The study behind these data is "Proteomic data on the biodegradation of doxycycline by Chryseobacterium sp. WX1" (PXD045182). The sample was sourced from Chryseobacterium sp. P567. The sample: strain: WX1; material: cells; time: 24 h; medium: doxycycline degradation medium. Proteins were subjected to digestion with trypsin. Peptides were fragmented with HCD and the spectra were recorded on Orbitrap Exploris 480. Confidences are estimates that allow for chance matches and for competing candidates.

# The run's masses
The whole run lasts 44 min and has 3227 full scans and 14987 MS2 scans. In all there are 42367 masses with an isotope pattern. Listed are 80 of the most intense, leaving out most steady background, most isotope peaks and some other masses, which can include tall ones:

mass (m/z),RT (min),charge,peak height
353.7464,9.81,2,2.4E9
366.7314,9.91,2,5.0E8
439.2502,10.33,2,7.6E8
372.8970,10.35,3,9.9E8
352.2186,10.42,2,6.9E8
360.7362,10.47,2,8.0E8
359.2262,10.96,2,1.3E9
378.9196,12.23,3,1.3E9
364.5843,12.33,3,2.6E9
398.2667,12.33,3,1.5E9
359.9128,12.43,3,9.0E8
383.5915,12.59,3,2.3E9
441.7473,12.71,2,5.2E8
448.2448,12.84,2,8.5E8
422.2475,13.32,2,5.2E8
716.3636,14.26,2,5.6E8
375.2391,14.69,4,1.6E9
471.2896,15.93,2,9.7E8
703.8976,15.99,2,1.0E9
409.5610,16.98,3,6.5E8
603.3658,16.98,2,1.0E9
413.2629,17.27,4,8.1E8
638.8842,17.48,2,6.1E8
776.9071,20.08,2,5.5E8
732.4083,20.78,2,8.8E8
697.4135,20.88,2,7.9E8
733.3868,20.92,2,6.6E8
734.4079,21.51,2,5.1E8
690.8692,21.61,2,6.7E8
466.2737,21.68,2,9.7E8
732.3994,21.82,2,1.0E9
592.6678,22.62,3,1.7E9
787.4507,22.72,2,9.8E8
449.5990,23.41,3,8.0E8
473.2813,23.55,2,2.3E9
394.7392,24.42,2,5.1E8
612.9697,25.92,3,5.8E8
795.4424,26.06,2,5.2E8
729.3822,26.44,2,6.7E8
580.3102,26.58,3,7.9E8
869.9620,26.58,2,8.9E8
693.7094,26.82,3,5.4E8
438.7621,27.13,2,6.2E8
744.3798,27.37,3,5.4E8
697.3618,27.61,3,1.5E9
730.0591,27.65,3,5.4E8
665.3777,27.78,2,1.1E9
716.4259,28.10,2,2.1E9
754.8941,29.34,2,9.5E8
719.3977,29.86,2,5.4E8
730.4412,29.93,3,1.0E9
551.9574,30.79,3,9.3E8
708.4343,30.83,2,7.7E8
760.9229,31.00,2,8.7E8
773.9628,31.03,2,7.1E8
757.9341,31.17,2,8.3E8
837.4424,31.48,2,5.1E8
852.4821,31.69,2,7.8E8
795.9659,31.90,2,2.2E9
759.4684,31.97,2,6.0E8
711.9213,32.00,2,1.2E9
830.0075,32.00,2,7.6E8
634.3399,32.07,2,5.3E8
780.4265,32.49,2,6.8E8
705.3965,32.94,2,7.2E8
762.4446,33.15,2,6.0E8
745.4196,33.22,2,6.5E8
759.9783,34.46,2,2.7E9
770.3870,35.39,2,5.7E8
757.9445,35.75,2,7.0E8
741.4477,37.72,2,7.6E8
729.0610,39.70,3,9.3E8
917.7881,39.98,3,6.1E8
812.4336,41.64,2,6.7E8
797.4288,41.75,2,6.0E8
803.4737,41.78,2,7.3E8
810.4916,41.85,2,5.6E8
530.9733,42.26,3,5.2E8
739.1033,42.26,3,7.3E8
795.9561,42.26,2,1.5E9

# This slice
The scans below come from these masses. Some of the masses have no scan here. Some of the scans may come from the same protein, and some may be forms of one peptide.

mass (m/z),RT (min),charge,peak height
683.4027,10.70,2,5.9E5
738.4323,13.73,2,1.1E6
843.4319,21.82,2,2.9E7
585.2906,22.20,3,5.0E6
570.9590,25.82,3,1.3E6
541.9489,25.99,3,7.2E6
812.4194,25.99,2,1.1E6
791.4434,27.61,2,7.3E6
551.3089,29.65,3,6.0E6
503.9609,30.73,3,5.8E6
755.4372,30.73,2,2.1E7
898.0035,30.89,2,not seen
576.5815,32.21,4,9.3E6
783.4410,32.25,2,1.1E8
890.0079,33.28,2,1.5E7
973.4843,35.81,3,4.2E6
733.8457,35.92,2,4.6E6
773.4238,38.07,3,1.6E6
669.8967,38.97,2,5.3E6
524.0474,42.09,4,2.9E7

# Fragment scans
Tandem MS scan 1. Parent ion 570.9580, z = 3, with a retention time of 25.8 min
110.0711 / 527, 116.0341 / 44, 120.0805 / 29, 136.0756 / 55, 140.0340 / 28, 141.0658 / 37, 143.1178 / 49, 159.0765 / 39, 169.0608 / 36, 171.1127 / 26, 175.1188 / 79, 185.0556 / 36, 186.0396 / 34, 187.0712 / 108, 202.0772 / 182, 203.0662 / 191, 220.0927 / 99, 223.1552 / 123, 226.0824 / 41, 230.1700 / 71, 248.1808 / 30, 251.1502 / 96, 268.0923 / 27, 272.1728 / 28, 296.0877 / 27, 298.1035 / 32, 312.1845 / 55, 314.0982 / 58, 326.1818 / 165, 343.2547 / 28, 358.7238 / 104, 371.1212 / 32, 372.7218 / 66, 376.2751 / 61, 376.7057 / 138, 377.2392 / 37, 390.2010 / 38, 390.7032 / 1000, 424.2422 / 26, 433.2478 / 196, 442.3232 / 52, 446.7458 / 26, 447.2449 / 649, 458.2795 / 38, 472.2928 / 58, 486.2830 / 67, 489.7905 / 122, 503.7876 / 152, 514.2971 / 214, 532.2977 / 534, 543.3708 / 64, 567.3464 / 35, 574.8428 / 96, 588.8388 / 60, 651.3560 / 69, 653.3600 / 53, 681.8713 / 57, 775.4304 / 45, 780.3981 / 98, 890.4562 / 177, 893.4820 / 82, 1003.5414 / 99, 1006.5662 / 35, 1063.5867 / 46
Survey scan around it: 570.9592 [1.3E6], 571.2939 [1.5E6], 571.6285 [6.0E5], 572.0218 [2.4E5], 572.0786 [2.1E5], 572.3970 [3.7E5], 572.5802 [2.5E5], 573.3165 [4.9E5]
Marked peaks:
220.09 → y2 +NS
377.24 → b1 +(+229.16)-F
514.30 → b2 +H
651.36 → b3 +H
326.18 → b3++
780.40 → b4 +E
390.70 → b4++
893.48 → b5 +L
447.24 → b5++
1006.57 → b6 +I
503.79 → b6++
1063.59 → b7 +G
532.30 → b7++
588.84 → b8++ +I
653.36 → b9++ +E
681.87 → b10++ +G
203.07 → y2-NH3
143.12 → int IG-CO
159.08 → int EG-CO
169.06 → int EG-H2O
171.11 → int IG
187.07 → int EG
110.07 → imm H
120.08 → imm F
230.17 → cleaved tag
Suggested sequence: (+229.16)-FHHELIGIEGENS
Confidence: 99%
Source protein: Thioredoxin reductase (trxB, A0A411DKR9, Chryseobacterium indologenes)

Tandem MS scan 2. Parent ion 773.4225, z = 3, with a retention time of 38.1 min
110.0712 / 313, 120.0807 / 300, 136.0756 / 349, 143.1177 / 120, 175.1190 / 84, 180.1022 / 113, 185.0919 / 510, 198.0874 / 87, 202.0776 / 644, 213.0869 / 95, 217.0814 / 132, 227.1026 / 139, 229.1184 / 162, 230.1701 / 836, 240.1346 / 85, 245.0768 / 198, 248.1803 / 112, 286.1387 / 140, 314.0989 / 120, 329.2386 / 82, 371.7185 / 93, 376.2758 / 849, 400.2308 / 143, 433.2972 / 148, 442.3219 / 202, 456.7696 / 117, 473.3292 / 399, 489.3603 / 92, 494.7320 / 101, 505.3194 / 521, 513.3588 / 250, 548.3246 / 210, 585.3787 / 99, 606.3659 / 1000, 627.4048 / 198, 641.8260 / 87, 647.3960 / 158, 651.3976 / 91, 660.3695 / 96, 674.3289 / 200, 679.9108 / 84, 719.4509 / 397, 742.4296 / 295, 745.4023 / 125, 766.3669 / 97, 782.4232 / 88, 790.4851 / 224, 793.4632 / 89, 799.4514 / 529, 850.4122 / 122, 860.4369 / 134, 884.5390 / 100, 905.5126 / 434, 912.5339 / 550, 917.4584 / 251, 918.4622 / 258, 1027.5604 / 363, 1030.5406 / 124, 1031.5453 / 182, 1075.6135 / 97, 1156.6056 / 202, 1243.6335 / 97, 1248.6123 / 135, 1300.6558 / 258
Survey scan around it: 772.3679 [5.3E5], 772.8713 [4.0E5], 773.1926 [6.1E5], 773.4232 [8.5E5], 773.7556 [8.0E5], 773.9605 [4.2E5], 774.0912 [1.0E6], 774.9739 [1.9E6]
Marked peaks:
376.28 → y1 +K(+229.16)
505.32 → y2 +E
606.37 → y3 +T
719.45 → y4 +L
790.49 → y5 +A
905.51 → y6 +D
1075.61 → y8 +GI
329.24 → b1 +(+229.16)-V
442.32 → b2 +L
513.36 → b3 +A
627.40 → b4 +N
742.43 → b5 +D
799.45 → b6 +G
912.53 → b7 +L
1027.56 → b8 +D
1156.61 → b9 +Q(+0.98)
1243.63 → b10 +S
1300.66 → b11 +G
782.42 → b6-NH3
884.54 → a7
217.08 → int Q(+0.98)S
229.12 → int LD
245.08 → int DQ(+0.98)
286.14 → int DGL
230.17 → cleaved tag
Suggested sequence: (+229.16)-VLANDGLDQ(+0.98)SGIDALTEK(+229.16)
Confidence: 99%
Source protein: 3-phosphoglycerate dehydrogenase (EU348_09225, A0A411DM41, Chryseobacterium indologenes)

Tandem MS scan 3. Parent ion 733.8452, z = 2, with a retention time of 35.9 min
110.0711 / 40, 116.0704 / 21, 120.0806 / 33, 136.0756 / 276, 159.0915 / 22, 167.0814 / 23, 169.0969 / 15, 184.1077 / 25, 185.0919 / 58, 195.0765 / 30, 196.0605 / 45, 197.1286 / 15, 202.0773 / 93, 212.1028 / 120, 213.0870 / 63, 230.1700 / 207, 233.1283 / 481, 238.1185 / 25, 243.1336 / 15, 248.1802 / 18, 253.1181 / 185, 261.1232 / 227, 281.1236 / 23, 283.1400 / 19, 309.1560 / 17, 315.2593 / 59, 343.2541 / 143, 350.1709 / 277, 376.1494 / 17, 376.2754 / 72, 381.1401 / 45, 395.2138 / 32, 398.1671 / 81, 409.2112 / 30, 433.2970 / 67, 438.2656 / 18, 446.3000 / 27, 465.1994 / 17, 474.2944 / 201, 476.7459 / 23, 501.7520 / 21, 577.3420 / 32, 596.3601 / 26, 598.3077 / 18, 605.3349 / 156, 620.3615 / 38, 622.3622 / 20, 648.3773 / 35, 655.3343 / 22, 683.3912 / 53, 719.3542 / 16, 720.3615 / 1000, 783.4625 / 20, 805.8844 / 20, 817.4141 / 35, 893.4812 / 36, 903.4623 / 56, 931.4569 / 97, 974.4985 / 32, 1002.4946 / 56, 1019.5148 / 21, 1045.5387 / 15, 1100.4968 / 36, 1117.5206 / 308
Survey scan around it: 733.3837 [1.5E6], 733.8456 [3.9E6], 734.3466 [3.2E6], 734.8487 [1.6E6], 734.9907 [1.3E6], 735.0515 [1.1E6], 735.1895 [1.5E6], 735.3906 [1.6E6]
Marked peaks:
253.12 → y2 +YA
350.17 → y3 +P
465.20 → y4 +D
343.25 → b1 +(+229.16)-L
474.29 → b2 +M
605.33 → b3 +M
720.36 → b4 +D
817.41 → b5 +P
931.46 → b6 +N
1002.49 → b7 +A
1117.52 → b8 +D
1100.50 → b8-NH3
315.26 → a1
446.30 → a2
577.34 → a3
903.46 → a6
974.50 → a7
184.11 → int PN-CO
185.09 → int DP-CO
212.10 → int PN
213.09 → int DP
233.13 → int PY-CO
261.12 → int PY
283.14 → int PNA
376.15 → int DPY
398.17 → int DPNA
136.08 → imm Y
230.17 → cleaved tag
Suggested sequence: (+229.16)-LMMDPNADPYA
Confidence: 99%
Source protein: (Fe-S)-binding protein (EU348_13325, A0A411DP28, Chryseobacterium indologenes)

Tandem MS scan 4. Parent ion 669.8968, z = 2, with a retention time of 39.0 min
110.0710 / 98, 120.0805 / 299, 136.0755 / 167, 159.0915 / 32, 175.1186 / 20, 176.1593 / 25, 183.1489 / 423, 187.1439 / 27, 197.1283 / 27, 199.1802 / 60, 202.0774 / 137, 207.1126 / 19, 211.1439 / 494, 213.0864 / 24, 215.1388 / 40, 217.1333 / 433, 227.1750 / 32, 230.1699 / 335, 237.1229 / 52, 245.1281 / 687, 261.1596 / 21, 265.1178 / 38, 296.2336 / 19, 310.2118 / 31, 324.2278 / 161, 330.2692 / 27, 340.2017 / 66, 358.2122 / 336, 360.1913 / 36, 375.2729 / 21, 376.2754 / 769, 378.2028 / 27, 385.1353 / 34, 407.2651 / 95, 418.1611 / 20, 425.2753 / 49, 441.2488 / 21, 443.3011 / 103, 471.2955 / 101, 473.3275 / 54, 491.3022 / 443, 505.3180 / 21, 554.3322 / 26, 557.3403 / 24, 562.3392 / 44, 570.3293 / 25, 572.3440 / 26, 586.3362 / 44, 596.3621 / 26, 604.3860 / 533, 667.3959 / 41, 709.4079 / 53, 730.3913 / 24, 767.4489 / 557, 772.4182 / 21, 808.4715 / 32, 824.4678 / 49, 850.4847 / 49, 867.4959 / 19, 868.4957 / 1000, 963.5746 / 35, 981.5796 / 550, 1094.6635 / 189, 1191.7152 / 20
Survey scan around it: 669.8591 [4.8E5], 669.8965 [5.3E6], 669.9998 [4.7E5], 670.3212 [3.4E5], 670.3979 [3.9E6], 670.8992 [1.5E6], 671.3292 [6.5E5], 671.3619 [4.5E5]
Marked peaks:
376.28 → y1 +K(+229.16)
491.30 → y2 +D
604.39 → y3 +L
767.45 → y4 +Y
868.50 → y5 +T
981.58 → y6 +I
1094.66 → y7 +I
1191.72 → y8 +P
596.36 → y8++
245.13 → b2 +FP
358.21 → b3 +I
471.30 → b4 +I
572.34 → b5 +T
850.48 → y5-H2O
963.57 → y6-H2O
340.20 → b3-H2O
554.33 → b5-H2O
217.13 → a2
443.30 → a4
183.15 → int PI-CO
187.14 → int IT-CO
197.13 → int IT-H2O
199.18 → int II-CO
211.14 → int PI
215.14 → int IT
227.18 → int II
237.12 → int TY-CO
265.12 → int TY
324.23 → int PII
360.19 → int ITY-H2O
378.20 → int ITY
425.28 → int PIIT
120.08 → imm F
136.08 → imm Y
230.17 → cleaved tag
Suggested sequence: FPIITYLDK(+229.16)
Confidence: 99%
Source protein: ATP-dependent Clp protease ATP-binding subunit ClpX (clpX, A0A411DSL8, Chryseobacterium indologenes)

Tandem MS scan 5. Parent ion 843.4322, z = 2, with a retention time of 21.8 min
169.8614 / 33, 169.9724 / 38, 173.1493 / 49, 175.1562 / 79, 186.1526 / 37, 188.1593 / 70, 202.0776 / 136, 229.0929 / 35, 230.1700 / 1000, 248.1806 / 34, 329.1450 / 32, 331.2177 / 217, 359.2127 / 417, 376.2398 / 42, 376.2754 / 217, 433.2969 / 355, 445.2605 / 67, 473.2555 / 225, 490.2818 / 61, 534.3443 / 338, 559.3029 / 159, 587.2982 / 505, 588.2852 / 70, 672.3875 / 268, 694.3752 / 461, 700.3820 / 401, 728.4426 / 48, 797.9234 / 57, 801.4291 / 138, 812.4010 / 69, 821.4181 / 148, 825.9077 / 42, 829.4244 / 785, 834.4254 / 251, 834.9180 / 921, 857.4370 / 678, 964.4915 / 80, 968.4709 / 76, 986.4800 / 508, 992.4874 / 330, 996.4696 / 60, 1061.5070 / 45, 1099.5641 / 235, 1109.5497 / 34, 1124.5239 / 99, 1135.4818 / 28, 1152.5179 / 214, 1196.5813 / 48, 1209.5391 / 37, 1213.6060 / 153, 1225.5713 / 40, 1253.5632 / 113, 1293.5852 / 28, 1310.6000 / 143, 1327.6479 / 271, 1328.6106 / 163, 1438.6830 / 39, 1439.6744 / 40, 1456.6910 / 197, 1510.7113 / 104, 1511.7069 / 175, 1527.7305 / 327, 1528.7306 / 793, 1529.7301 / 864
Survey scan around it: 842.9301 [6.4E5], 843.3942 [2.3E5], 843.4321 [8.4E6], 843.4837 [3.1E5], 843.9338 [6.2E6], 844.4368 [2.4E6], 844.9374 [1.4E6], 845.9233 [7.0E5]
Marked peaks:
376.28 → y1 +K(+229.16)
433.30 → y2 +G
534.34 → y3 +T
694.38 → y4 +C(+57.02)
857.44 → y5 +Y
986.48 → y6 +E
1099.56 → y7 +L
1213.61 → y8 +N
1327.65 → y9 +N
359.21 → b1 +(+229.16)-E
473.26 → b2 +N
587.30 → b3 +N
700.38 → b4 +L
829.42 → b5 +E
992.49 → b6 +Y
1152.52 → b7 +C(+57.02)
1253.56 → b8 +T
968.47 → y6-H2O
1196.58 → y8-NH3
812.40 → b5-NH3
1135.48 → b7-NH3
331.22 → a1
445.26 → a2
559.30 → a3
672.39 → a4
801.43 → a5
964.49 → a6
1124.52 → a7
1225.57 → a8
834.43 → precursor-H2O++
834.92 → precursor-NH3++
229.09 → int NN
230.17 → cleaved tag
Suggested sequence: (+229.16)-ENNLEYC(+57.02)TGK(+229.16)
Confidence: 99%
Source protein: M28 family peptidase (EU348_17655, A0A411DRA9, Chryseobacterium indologenes)

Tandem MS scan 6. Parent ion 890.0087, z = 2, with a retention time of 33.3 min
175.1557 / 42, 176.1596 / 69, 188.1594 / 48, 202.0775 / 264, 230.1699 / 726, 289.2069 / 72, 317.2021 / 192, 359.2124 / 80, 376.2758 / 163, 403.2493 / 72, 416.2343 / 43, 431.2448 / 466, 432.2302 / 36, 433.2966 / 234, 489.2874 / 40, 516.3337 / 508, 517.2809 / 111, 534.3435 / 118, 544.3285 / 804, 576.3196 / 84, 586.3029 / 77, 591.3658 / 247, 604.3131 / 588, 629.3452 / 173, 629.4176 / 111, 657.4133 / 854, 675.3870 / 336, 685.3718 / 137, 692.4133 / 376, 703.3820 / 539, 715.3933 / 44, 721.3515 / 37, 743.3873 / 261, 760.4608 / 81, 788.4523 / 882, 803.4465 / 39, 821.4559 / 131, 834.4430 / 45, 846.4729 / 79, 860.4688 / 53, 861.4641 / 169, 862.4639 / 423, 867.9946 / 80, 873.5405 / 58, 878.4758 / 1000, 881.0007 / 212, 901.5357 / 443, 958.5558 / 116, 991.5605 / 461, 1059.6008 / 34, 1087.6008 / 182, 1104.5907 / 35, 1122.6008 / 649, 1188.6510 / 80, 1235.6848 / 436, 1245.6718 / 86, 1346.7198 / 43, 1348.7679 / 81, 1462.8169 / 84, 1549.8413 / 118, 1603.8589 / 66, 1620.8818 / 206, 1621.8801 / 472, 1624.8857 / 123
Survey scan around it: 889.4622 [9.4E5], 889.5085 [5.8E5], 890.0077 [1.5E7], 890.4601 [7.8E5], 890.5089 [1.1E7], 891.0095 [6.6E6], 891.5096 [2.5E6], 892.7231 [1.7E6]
Marked peaks:
376.28 → y1 +K(+229.16)
433.30 → y2 +G
534.34 → y3 +T
591.37 → y4 +G
692.41 → y5 +T
821.46 → y6 +E
878.48 → y7 +G
991.56 → y8 +I
1122.60 → y9 +M
1235.68 → y10 +I
1348.77 → y11 +I
1462.82 → y12 +N
317.20 → b1 +(+229.16)-S
431.24 → b2 +N
544.33 → b3 +I
657.41 → b4 +I
788.45 → b5 +M
901.54 → b6 +I
958.56 → b7 +G
1087.60 → b8 +E
1188.65 → b9 +T
1245.67 → b10 +G
1346.72 → b11 +T
675.39 → y5-NH3
803.45 → y6-H2O
860.47 → y7-H2O
1104.59 → y9-H2O
289.21 → a1
403.25 → a2
516.33 → a3
629.42 → a4
760.46 → a5
873.54 → a6
1059.60 → a8
881.00 → precursor-H2O++
230.17 → cleaved tag
Suggested sequence: (+229.16)-SNIIMIGETGTGK(+229.16)
Confidence: 99%
Source protein: ATP-dependent Clp protease ATP-binding subunit ClpX (clpX, A0A411DSL8, Chryseobacterium indologenes)

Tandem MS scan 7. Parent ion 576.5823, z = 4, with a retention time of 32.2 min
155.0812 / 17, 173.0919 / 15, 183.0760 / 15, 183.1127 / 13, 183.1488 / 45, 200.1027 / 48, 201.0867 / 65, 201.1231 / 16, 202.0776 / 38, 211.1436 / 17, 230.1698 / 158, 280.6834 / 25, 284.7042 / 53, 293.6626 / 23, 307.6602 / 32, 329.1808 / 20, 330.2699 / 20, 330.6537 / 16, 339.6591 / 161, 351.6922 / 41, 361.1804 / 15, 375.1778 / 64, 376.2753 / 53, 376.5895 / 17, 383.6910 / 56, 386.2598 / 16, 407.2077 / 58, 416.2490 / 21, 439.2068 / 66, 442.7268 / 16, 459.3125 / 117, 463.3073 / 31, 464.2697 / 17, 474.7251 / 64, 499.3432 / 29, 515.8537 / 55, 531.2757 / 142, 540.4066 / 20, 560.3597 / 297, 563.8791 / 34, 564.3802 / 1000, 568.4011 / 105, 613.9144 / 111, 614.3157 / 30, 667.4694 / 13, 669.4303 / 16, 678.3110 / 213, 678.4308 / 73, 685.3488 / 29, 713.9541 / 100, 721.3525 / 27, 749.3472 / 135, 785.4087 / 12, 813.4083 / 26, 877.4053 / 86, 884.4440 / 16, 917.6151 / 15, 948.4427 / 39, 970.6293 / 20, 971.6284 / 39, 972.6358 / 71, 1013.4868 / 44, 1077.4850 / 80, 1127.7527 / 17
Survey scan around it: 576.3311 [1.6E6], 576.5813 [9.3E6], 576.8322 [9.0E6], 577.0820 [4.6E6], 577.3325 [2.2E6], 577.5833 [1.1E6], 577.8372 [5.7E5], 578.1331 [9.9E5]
Marked peaks:
376.28 → y1 +K(+229.16)
463.31 → y2 +S
560.36 → y3 +P
280.68 → y3++
917.62 → y4 +K(+229.16)
459.31 → y4++
515.85 → y5++ +L
1127.75 → y6 +P
564.38 → y6++
376.59 → y6+++
613.91 → y7++ +V
678.43 → y8++ +E
713.95 → y9++ +A
416.25 → b1 +(+229.16)-W
531.28 → b2 +D
678.31 → b3 +M(+15.99)
749.35 → b4 +A
877.41 → b5 +Q
948.44 → b6 +A
1077.49 → b7 +E
669.43 → y8-H2O++
614.32 → b3-CH4SO
685.35 → b4-CH4SO
813.41 → b5-CH4SO
884.44 → b6-CH4SO
1013.49 → b7-CH4SO
721.35 → a4
173.09 → int AE-CO
183.08 → int AE-H2O
183.15 → int PL-CO
200.10 → int AQ
201.09 → int AE
211.14 → int PL
568.40 → int PLK(+229.16)
667.47 → int VPLK(+229.16)
230.17 → cleaved tag
Suggested sequence: (+229.16)-WDM(+15.99)AQAEVPLK(+229.16)PSK(+229.16)
Confidence: 99%
Source protein: DUF2911 domain-containing protein (EU348_07165, A0A411DKR6, Chryseobacterium indologenes)

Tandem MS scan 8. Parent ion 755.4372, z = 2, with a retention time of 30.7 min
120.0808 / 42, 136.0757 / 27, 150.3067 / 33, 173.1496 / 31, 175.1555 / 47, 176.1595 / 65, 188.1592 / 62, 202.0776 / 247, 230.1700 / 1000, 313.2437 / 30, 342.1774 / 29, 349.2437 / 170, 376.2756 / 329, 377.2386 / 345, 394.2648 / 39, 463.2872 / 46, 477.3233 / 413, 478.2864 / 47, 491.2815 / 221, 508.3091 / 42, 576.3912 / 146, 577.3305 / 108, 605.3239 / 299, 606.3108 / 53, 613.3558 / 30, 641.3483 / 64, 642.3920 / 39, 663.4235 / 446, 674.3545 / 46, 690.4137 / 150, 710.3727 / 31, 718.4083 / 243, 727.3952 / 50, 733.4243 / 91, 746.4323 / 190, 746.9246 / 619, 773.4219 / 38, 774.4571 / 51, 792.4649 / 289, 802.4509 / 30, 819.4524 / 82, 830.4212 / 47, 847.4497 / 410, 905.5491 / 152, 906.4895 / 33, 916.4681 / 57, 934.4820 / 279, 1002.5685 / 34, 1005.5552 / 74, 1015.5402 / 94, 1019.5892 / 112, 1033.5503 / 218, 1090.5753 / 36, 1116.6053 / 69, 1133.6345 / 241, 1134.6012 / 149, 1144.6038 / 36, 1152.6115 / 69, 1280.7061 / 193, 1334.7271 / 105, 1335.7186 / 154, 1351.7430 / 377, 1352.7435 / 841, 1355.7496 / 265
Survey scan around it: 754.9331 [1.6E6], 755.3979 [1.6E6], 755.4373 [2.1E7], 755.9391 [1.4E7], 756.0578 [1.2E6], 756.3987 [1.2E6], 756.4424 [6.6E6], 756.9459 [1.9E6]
Marked peaks:
376.28 → y1 +K(+229.16)
477.32 → y2 +T
576.39 → y3 +V
663.42 → y4 +S
792.46 → y5 +E
905.55 → y6 +L
1019.59 → y7 +N
1133.63 → y8 +N
377.24 → b1 +(+229.16)-F
491.28 → b2 +N
605.32 → b3 +N
718.41 → b4 +L
847.45 → b5 +E
934.48 → b6 +S
1033.55 → b7 +V
1134.60 → b8 +T
774.46 → y5-H2O
1002.57 → y7-NH3
830.42 → b5-NH3
916.47 → b6-H2O
1015.54 → b7-H2O
349.24 → a1
463.29 → a2
577.33 → a3
690.41 → a4
819.45 → a5
906.49 → a6
1005.56 → a7
746.43 → precursor-H2O++
746.92 → precursor-NH3++
342.18 → int NNL
120.08 → imm F
230.17 → cleaved tag
Suggested sequence: (+229.16)-FNNLESVTK(+229.16)
Confidence: 99%
Source protein: (Fe-S)-binding protein (EU348_13325, A0A411DP28, Chryseobacterium indologenes)

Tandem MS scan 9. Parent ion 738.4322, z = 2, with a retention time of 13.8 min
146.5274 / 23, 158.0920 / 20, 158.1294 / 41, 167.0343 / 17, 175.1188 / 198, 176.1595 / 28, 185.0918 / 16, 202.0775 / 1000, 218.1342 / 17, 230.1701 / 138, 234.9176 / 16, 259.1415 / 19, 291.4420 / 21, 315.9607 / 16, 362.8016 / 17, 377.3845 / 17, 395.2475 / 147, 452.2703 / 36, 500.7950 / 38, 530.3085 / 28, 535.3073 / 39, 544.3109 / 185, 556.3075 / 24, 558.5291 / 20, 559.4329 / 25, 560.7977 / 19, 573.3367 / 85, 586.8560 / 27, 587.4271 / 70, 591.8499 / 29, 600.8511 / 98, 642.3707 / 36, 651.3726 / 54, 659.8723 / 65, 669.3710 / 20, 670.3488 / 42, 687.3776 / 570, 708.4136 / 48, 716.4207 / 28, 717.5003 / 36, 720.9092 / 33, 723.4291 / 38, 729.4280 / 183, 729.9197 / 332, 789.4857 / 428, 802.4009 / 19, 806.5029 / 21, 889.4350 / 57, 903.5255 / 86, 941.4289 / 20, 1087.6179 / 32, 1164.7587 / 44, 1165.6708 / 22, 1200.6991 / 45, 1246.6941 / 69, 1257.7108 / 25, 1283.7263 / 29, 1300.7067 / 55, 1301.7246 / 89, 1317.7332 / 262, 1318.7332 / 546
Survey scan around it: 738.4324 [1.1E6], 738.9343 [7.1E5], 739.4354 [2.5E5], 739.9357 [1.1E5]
Marked peaks:
175.12 → y1 +R
573.34 → y5
687.38 → y6 +N
802.40 → y7 +D
889.44 → y8 +S
587.43 → b1 +(+229.16)-K(+229.16)
789.49 → b3 +SD
903.53 → b4 +N
452.27 → b4++
500.80 → b5++ +P
1087.62 → b6 +S
544.31 → b6++
1200.70 → b7 +I
600.85 → b7++
651.37 → b8++ +T
158.09 → y1-NH3
259.14 → y2-NH3
556.31 → y5-NH3
669.37 → y6-H2O
670.35 → y6-NH3
535.31 → b6-H2O++
591.85 → b7-H2O++
1283.73 → b8-H2O
642.37 → b8-H2O++
559.43 → a1
729.43 → precursor-H2O++
729.92 → precursor-NH3++
185.09 → int PS
230.17 → cleaved tag
Suggested sequence: (+229.16)-K(+229.16)SDNPSITR
Confidence: 99%
Source protein: ATP-dependent Clp protease ATP-binding subunit ClpX (clpX, A0A411DSL8, Chryseobacterium indologenes)

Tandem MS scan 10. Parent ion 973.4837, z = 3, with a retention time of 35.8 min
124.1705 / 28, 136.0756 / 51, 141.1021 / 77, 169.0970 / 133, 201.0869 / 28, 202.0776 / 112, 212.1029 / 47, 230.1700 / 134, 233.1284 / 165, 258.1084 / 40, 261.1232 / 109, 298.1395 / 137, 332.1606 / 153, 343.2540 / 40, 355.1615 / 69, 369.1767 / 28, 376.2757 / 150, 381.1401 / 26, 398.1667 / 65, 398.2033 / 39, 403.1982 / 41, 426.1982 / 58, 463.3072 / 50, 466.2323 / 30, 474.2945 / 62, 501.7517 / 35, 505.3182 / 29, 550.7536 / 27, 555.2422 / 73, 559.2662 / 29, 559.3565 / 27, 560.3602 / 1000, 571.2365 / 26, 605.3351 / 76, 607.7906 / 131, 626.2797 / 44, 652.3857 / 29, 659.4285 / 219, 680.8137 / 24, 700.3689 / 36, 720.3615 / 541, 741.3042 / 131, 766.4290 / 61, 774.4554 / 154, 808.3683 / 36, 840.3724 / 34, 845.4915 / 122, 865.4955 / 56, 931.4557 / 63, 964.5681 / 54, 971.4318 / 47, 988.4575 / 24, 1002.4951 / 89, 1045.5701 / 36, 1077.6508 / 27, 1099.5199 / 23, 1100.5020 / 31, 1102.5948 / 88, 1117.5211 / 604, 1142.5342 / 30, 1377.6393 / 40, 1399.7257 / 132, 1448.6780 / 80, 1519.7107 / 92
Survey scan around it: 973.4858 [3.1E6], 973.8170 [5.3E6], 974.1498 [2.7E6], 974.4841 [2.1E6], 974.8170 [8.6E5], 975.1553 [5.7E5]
Relative to scan 3, the neutral mass is about 1451.75 Da heavier. Shared peaks include scan 3's b1, b2, b3, b4, b6, b7 and b8.
Marked peaks:
376.28 → y1 +K(+229.16)
463.31 → y2 +S
560.36 → y3 +P
659.43 → y4 +V
774.46 → y5 +D
845.49 → y6 +A
1045.57 → y8 +AE
1102.59 → y9 +G
1399.73 → y12 +PAE
700.37 → y12++
343.25 → b1 +(+229.16)-L
474.29 → b2 +M
605.34 → b3 +M
720.36 → b4 +D
931.46 → b6 +PN
1002.50 → b7 +A
1117.52 → b8 +D
1377.64 → b10 +PY
1448.68 → b11 +A
1519.71 → b12 +A
1099.52 → b8-H2O
1100.50 → b8-NH3
141.10 → int AP-CO
169.10 → int AP
201.09 → int AE
212.10 → int PN
233.13 → int PY-CO
258.11 → int AEG
261.12 → int PY
298.14 → int PAE
332.16 → int PYA
355.16 → int PAEG
369.18 → int APAE
398.17 → int DPNA
403.20 → int PYAA
426.20 → int PAEGA
555.24 → int PAEGAE
136.08 → imm Y
230.17 → cleaved tag
Suggested sequence: (+229.16)-LMMDPNADPYAAPAEGAEADVPSK(+229.16)
Confidence: 99%
Source protein: (Fe-S)-binding protein (EU348_13325, A0A411DP28, Chryseobacterium indologenes)

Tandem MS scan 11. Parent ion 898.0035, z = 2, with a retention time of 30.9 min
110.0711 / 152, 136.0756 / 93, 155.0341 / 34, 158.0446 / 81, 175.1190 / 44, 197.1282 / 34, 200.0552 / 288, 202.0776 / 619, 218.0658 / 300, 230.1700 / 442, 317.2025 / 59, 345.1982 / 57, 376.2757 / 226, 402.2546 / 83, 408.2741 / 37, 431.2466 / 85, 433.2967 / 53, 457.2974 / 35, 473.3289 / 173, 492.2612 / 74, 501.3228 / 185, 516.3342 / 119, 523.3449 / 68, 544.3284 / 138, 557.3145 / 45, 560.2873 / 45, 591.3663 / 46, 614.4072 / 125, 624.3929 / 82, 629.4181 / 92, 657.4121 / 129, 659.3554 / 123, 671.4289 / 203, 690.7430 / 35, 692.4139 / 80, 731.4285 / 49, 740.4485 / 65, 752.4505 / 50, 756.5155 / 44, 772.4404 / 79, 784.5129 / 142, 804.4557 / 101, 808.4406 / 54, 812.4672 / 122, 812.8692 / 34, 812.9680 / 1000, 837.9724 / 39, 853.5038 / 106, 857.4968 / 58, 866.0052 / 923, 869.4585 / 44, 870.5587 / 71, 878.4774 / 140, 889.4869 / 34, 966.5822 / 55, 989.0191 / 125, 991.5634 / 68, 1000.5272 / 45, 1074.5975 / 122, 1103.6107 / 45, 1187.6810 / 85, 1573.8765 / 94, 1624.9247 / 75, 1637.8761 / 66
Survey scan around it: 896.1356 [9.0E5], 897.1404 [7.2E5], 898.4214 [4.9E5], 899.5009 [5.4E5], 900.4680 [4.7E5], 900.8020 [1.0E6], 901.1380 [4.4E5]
Relative to scan 6, this peptide measures about 15.99 Da heavier. Shared peaks include that scan's b3, b4, y1, y2, y4, y5, y7 and y8. Shifted by that mass: scan 6's b5 to 804.46.
Marked peaks:
376.28 → y1 +K(+229.16)
433.30 → y2 +G
591.37 → y4 +GT
692.41 → y5 +T
878.48 → y7 +GE
991.56 → y8 +I
317.20 → b1 +(+229.16)-S
431.25 → b2 +N
544.33 → b3 +I
657.41 → b4 +I
804.46 → b5 +M(+15.99)
1074.60 → y9-CH4SO
1187.68 → y10-CH4SO
740.45 → b5-CH4SO
516.33 → a3
629.42 → a4
866.01 → precursor-CH4SO++
889.49 → precursor-NH3++
230.17 → cleaved tag
Suggested sequence: (+229.16)-SNIIM(+15.99)IGETGTGK(+229.16)
Confidence: 99%
Source protein: ATP-dependent Clp protease ATP-binding subunit ClpX (clpX, A0A411DSL8, Chryseobacterium indologenes)

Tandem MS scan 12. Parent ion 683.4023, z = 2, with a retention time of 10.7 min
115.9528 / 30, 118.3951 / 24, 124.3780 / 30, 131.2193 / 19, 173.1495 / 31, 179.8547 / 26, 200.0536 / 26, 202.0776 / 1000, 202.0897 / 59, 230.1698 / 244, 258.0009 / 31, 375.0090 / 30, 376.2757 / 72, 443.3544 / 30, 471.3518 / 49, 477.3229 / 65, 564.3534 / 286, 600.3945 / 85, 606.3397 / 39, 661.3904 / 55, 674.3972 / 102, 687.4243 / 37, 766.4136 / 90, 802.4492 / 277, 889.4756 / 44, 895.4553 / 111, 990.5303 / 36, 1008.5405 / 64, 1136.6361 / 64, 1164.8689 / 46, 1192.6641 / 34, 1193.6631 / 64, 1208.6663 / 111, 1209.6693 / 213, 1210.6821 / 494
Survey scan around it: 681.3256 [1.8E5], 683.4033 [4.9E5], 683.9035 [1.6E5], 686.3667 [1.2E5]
Marked peaks:
376.28 → y1 +K(+229.16)
477.32 → y2 +T
564.35 → y3 +S
766.41 → y5 +SD
895.46 → y6 +E
1008.54 → y7 +I
471.35 → b2 +K(+229.16)I
600.39 → b3 +E
687.42 → b4 +S
802.45 → b5 +D
889.48 → b6 +S
990.53 → b7 +T
443.35 → a2
674.40 → precursor-H2O++
230.17 → cleaved tag
Suggested sequence: K(+229.16)IESDSTK(+229.16)
Confidence: 70%
Could also be: (+229.16)-KIESDSTK(+229.16), probability 25%
The fragments leave the site open.
Source protein: DUF2911 domain-containing protein (EU348_07165, A0A411DKR6, Chryseobacterium indologenes)

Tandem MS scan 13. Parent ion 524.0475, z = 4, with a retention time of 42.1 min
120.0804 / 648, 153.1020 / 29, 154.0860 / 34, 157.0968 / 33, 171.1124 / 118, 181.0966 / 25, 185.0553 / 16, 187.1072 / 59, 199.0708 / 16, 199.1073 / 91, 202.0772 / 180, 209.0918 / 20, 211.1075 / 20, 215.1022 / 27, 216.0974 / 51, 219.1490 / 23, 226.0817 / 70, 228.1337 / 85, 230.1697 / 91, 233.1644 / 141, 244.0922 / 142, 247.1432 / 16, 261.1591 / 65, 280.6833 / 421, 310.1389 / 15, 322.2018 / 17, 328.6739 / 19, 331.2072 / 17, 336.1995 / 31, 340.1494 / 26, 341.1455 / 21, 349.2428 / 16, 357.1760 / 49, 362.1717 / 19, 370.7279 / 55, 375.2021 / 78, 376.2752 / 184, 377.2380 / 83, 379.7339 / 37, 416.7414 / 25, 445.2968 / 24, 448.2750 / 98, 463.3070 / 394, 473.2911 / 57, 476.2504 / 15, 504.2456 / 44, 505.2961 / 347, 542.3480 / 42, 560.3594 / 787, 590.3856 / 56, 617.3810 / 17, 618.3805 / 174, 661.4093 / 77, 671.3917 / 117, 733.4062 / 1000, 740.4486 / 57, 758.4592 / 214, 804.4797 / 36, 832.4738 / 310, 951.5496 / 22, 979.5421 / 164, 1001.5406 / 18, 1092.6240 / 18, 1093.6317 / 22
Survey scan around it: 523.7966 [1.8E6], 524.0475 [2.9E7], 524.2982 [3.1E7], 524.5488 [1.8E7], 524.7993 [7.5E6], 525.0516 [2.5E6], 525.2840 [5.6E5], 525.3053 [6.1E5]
Marked peaks:
376.28 → y1 +K(+229.16)
463.31 → y2 +S
560.36 → y3 +P
280.68 → y3++
661.41 → y4 +T
331.21 → y4++
758.46 → y5 +P
379.73 → y5++
1001.54 → y7 +NE
377.24 → b1 +(+229.16)-F
448.28 → b2 +A
505.30 → b3 +G
618.38 → b4 +L
733.41 → b5 +D
832.47 → b6 +V
979.54 → b7 +F
1092.62 → b8 +I
445.30 → y2-H2O
542.35 → y3-H2O
322.20 → y4-H2O++
740.45 → y5-H2O
370.73 → y5-H2O++
349.24 → a1
590.39 → a4
804.48 → a6
951.55 → a7
171.11 → int GL
181.10 → int PT-H2O
187.11 → int DV-CO
199.11 → int PT
215.10 → int DV
216.10 → int NE-CO
219.15 → int VF-CO
226.08 → int NE-H2O
228.13 → int IN
233.16 → int FI-CO
244.09 → int NE
247.14 → int VF
261.16 → int FI
341.15 → int NEP
357.18 → int INE
362.17 → int DVF
375.20 → int FIN
504.25 → int FINE
120.08 → imm F
230.17 → cleaved tag
1093.63 → b8 isotope
Suggested sequence: (+229.16)-FAGLDVFINEPTPSK(+229.16)
Confidence: 99%
Source protein: 3-phosphoglycerate dehydrogenase (EU348_09225, A0A411DM41, Chryseobacterium indologenes)

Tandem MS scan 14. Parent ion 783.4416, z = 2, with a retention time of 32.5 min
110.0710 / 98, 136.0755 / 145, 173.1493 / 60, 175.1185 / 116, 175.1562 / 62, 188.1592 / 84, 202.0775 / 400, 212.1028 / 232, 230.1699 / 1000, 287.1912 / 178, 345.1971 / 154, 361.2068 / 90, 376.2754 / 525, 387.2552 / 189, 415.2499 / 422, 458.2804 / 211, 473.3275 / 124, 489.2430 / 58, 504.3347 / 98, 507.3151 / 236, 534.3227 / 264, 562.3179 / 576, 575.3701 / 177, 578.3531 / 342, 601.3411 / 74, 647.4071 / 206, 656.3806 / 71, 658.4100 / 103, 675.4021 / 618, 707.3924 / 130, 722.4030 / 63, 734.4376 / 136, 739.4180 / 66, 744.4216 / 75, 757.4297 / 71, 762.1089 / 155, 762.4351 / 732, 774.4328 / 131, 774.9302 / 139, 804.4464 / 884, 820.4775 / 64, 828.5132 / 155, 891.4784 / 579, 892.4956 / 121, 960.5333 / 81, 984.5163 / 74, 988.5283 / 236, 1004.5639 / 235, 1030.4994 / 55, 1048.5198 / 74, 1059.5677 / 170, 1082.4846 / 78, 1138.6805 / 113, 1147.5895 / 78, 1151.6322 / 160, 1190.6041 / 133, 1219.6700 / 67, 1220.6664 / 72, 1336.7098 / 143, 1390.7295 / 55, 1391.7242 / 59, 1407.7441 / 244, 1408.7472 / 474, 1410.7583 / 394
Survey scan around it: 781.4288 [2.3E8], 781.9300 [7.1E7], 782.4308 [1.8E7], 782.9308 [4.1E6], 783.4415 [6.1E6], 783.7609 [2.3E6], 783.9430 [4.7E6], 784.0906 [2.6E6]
Marked peaks:
376.28 → y1 +K(+229.16)
507.32 → y2 +M
578.35 → y3 +A
707.39 → y4 +E
804.45 → y5 +P
891.48 → y6 +S
1004.56 → y7 +L
1151.63 → y8 +F
287.19 → b1 +(+229.16)-G
415.25 → b2 +Q
562.32 → b3 +F
675.40 → b4 +L
762.44 → b5 +S
988.53 → b7 +PE
1059.57 → b8 +A
1190.60 → b9 +M
744.42 → b5-H2O
387.26 → a2
534.32 → a3
647.41 → a4
734.44 → a5
960.53 → a7
774.43 → precursor-H2O++
774.93 → precursor-NH3++
230.17 → cleaved tag
Suggested sequence: (+229.16)-GQFLSPEAMK(+229.16)
Confidence: 99%
Source protein: 3-deoxy-8-phosphooctulonate synthase (EU348_11265, A0A411DMZ0, Chryseobacterium indologenes)
Probable second peptide in the scan: (+229.16)-LDPTTM(+15.99)GSVPNVGLM(+15.99)AQK(+229.16) (3+, m/z 783.76): b2 458.28, y2 504.33, y3 575.37, b4 656.38, y4 722.40, b5 757.43, b8 1048.52, b9 1147.59

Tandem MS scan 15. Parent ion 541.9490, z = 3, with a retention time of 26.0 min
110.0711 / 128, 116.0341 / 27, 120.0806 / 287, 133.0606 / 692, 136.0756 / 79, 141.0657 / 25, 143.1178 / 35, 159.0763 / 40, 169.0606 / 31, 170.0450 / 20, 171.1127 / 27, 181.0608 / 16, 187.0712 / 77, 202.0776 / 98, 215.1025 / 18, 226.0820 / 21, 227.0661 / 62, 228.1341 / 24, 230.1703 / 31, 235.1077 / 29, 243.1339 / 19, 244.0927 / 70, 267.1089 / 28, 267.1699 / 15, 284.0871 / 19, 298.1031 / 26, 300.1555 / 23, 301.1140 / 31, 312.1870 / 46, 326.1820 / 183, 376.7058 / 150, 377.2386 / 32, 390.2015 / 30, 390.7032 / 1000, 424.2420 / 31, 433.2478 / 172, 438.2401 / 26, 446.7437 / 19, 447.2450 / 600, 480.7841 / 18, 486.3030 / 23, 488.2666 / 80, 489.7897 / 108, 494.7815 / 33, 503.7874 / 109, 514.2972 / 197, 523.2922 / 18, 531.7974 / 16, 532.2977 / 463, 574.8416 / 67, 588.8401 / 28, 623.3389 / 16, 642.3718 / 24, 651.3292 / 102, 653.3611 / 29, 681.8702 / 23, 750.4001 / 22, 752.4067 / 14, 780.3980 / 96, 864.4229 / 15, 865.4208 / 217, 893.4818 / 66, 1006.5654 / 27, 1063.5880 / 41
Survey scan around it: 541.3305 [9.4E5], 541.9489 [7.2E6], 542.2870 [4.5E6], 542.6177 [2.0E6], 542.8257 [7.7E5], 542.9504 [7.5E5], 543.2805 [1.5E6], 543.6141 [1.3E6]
Against scan 1, the neutral mass is about 87.03 Da lighter. Recurring here: scan 1's b5++, b6, b6++, b7, b7++, b8++, b9++ and b10++. Moved by the same mass: that scan's y2 to 133.06 (y1 here).
Marked peaks:
133.06 → y1 +N
377.24 → b1 +(+229.16)-F
514.30 → b2 +H
326.18 → b3++ +H
780.40 → b4 +E
390.70 → b4++
893.48 → b5 +L
447.25 → b5++
1006.57 → b6 +I
503.79 → b6++
1063.59 → b7 +G
532.30 → b7++
588.84 → b8++ +I
653.36 → b9++ +E
681.87 → b10++ +G
116.03 → y1-NH3
244.09 → y2-H2O
301.11 → y3-H2O
438.24 → b5-H2O++
494.78 → b6-H2O++
523.29 → b7-H2O++
486.30 → a2
752.41 → a4
143.12 → int IG-CO
159.08 → int EG-CO
169.06 → int EG-H2O
171.11 → int IG
187.07 → int EG
243.13 → int EL
267.11 → int HE
300.16 → int GIE
110.07 → imm H
120.08 → imm F
230.17 → cleaved tag
Suggested sequence: (+229.16)-FHHELIGIEGEN
Confidence: 99%
Source protein: Thioredoxin reductase (trxB, A0A411DKR9, Chryseobacterium indologenes)

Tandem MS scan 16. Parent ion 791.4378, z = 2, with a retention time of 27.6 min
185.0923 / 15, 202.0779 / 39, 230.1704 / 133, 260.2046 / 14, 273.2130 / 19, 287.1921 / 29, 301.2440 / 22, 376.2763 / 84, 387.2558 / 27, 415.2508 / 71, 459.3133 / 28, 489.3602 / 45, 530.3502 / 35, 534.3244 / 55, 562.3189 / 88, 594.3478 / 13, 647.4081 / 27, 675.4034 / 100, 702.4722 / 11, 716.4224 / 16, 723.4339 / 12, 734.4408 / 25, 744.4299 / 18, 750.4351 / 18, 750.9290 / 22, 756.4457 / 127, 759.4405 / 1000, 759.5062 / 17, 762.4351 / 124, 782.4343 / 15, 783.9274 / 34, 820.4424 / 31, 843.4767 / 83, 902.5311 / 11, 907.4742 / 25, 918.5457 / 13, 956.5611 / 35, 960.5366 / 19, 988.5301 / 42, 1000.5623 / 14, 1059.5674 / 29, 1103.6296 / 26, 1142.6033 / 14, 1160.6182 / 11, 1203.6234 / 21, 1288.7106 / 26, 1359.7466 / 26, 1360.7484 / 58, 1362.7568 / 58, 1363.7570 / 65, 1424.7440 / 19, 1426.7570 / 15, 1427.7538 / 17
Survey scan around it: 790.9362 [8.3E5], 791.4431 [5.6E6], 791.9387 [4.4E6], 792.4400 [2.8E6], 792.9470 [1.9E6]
Compared with scan 14, this peptide measures about 15.99 Da heavier. Recurring here: that scan's b1, b2, b3, b4, b5, b7, b8 and y1. Shifted by that mass: scan 14's y3 to 594.35, y5 to 820.44, y6 to 907.47.
Marked peaks:
376.28 → y1 +K(+229.16)
594.35 → y3 +AM(+15.99)
820.44 → y5 +PE
907.47 → y6 +S
287.19 → b1 +(+229.16)-G
415.25 → b2 +Q
562.32 → b3 +F
675.40 → b4 +L
762.44 → b5 +S
988.53 → b7 +PE
1059.57 → b8 +A
459.31 → y2-CH4SO
530.35 → y3-CH4SO
756.45 → y5-CH4SO
843.48 → y6-CH4SO
956.56 → y7-CH4SO
1103.63 → y8-CH4SO
744.43 → b5-H2O
1142.60 → b9-CH4SO
387.26 → a2
534.32 → a3
647.41 → a4
734.44 → a5
960.54 → a7
759.44 → precursor-CH4SO++
782.43 → precursor-H2O++
230.17 → cleaved tag
Suggested sequence: (+229.16)-GQFLSPEAM(+15.99)K(+229.16)
Confidence: 95%
Could also be: (+229.16)-GQFLSPESMK(+229.16), probability 5%
More than one peptide fits the precursor and some of the fragments.
Source protein: 3-deoxy-8-phosphooctulonate synthase (EU348_11265, A0A411DMZ0, Chryseobacterium indologenes)

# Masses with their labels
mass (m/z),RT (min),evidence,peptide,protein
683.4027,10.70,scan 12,K(+229.16)IESDSTK(+229.16) (site uncertain),DUF2911 domain-containing protein (A0A411DKR6)
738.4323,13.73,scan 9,(+229.16)-K(+229.16)SDNPSITR,clpX
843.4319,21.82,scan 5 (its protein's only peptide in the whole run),(+229.16)-ENNLEYC(+57.02)TGK(+229.16),M28 family peptidase (A0A411DRA9) (rests on one peptide)
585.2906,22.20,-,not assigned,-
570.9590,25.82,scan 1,(+229.16)-FHHELIGIEGENS,trxB
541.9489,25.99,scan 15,(+229.16)-FHHELIGIEGEN,trxB
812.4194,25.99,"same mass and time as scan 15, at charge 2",(+229.16)-FHHELIGIEGEN,trxB
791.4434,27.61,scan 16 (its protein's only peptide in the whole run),(+229.16)-GQFLSPEAM(+15.99)K(+229.16),3-deoxy-8-phosphooctulonate synthase (A0A411DMZ0) (rests on one peptide)
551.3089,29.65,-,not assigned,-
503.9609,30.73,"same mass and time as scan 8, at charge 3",(+229.16)-FNNLESVTK(+229.16),(Fe-S)-binding protein (A0A411DP28)
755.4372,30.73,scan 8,(+229.16)-FNNLESVTK(+229.16),(Fe-S)-binding protein (A0A411DP28)
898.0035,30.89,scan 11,(+229.16)-SNIIM(+15.99)IGETGTGK(+229.16),clpX
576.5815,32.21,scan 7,(+229.16)-WDM(+15.99)AQAEVPLK(+229.16)PSK(+229.16),DUF2911 domain-containing protein (A0A411DKR6)
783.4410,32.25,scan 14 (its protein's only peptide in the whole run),(+229.16)-GQFLSPEAMK(+229.16),3-deoxy-8-phosphooctulonate synthase (A0A411DMZ0) (rests on one peptide)
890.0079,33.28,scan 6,(+229.16)-SNIIMIGETGTGK(+229.16),clpX
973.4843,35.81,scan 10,(+229.16)-LMMDPNADPYAAPAEGAEADVPSK(+229.16),(Fe-S)-binding protein (A0A411DP28)
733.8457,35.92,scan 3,(+229.16)-LMMDPNADPYA,(Fe-S)-binding protein (A0A411DP28)
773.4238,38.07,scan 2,(+229.16)-VLANDGLDQ(+0.98)SGIDALTEK(+229.16),3-phosphoglycerate dehydrogenase (A0A411DM41)
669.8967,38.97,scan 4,FPIITYLDK(+229.16),clpX
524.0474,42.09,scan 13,(+229.16)-FAGLDVFINEPTPSK(+229.16),3-phosphoglycerate dehydrogenase (A0A411DM41)

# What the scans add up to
- Scans 1 and 15: 2 peptides of Thioredoxin reductase (trxB, A0A411DKR9, Chryseobacterium indologenes). These scans cover residues 203-215 of its 314 residues.
- Scans 2 and 13: 2 peptides of 3-phosphoglycerate dehydrogenase (EU348_09225, A0A411DM41, Chryseobacterium indologenes). These scans cover residues 3-20 and 265-279 of its 319 residues.
- Scans 3, 8 and 10: 3 peptides of (Fe-S)-binding protein (EU348_13325, A0A411DP28, Chryseobacterium indologenes). These scans cover residues 259-267 and 271-294 of its 445 residues.
- Scans 4, 6, 9 and 11: 3 peptides of ATP-dependent Clp protease ATP-binding subunit ClpX (clpX, A0A411DSL8, Chryseobacterium indologenes). These scans cover residues 107-119, 186-194 and 299-307 of its 395 residues.
- Scans 7 and 12: 2 peptides of DUF2911 domain-containing protein (EU348_07165, A0A411DKR6, Chryseobacterium indologenes). These scans cover residues 162-175 and 191-198 of its 200 residues.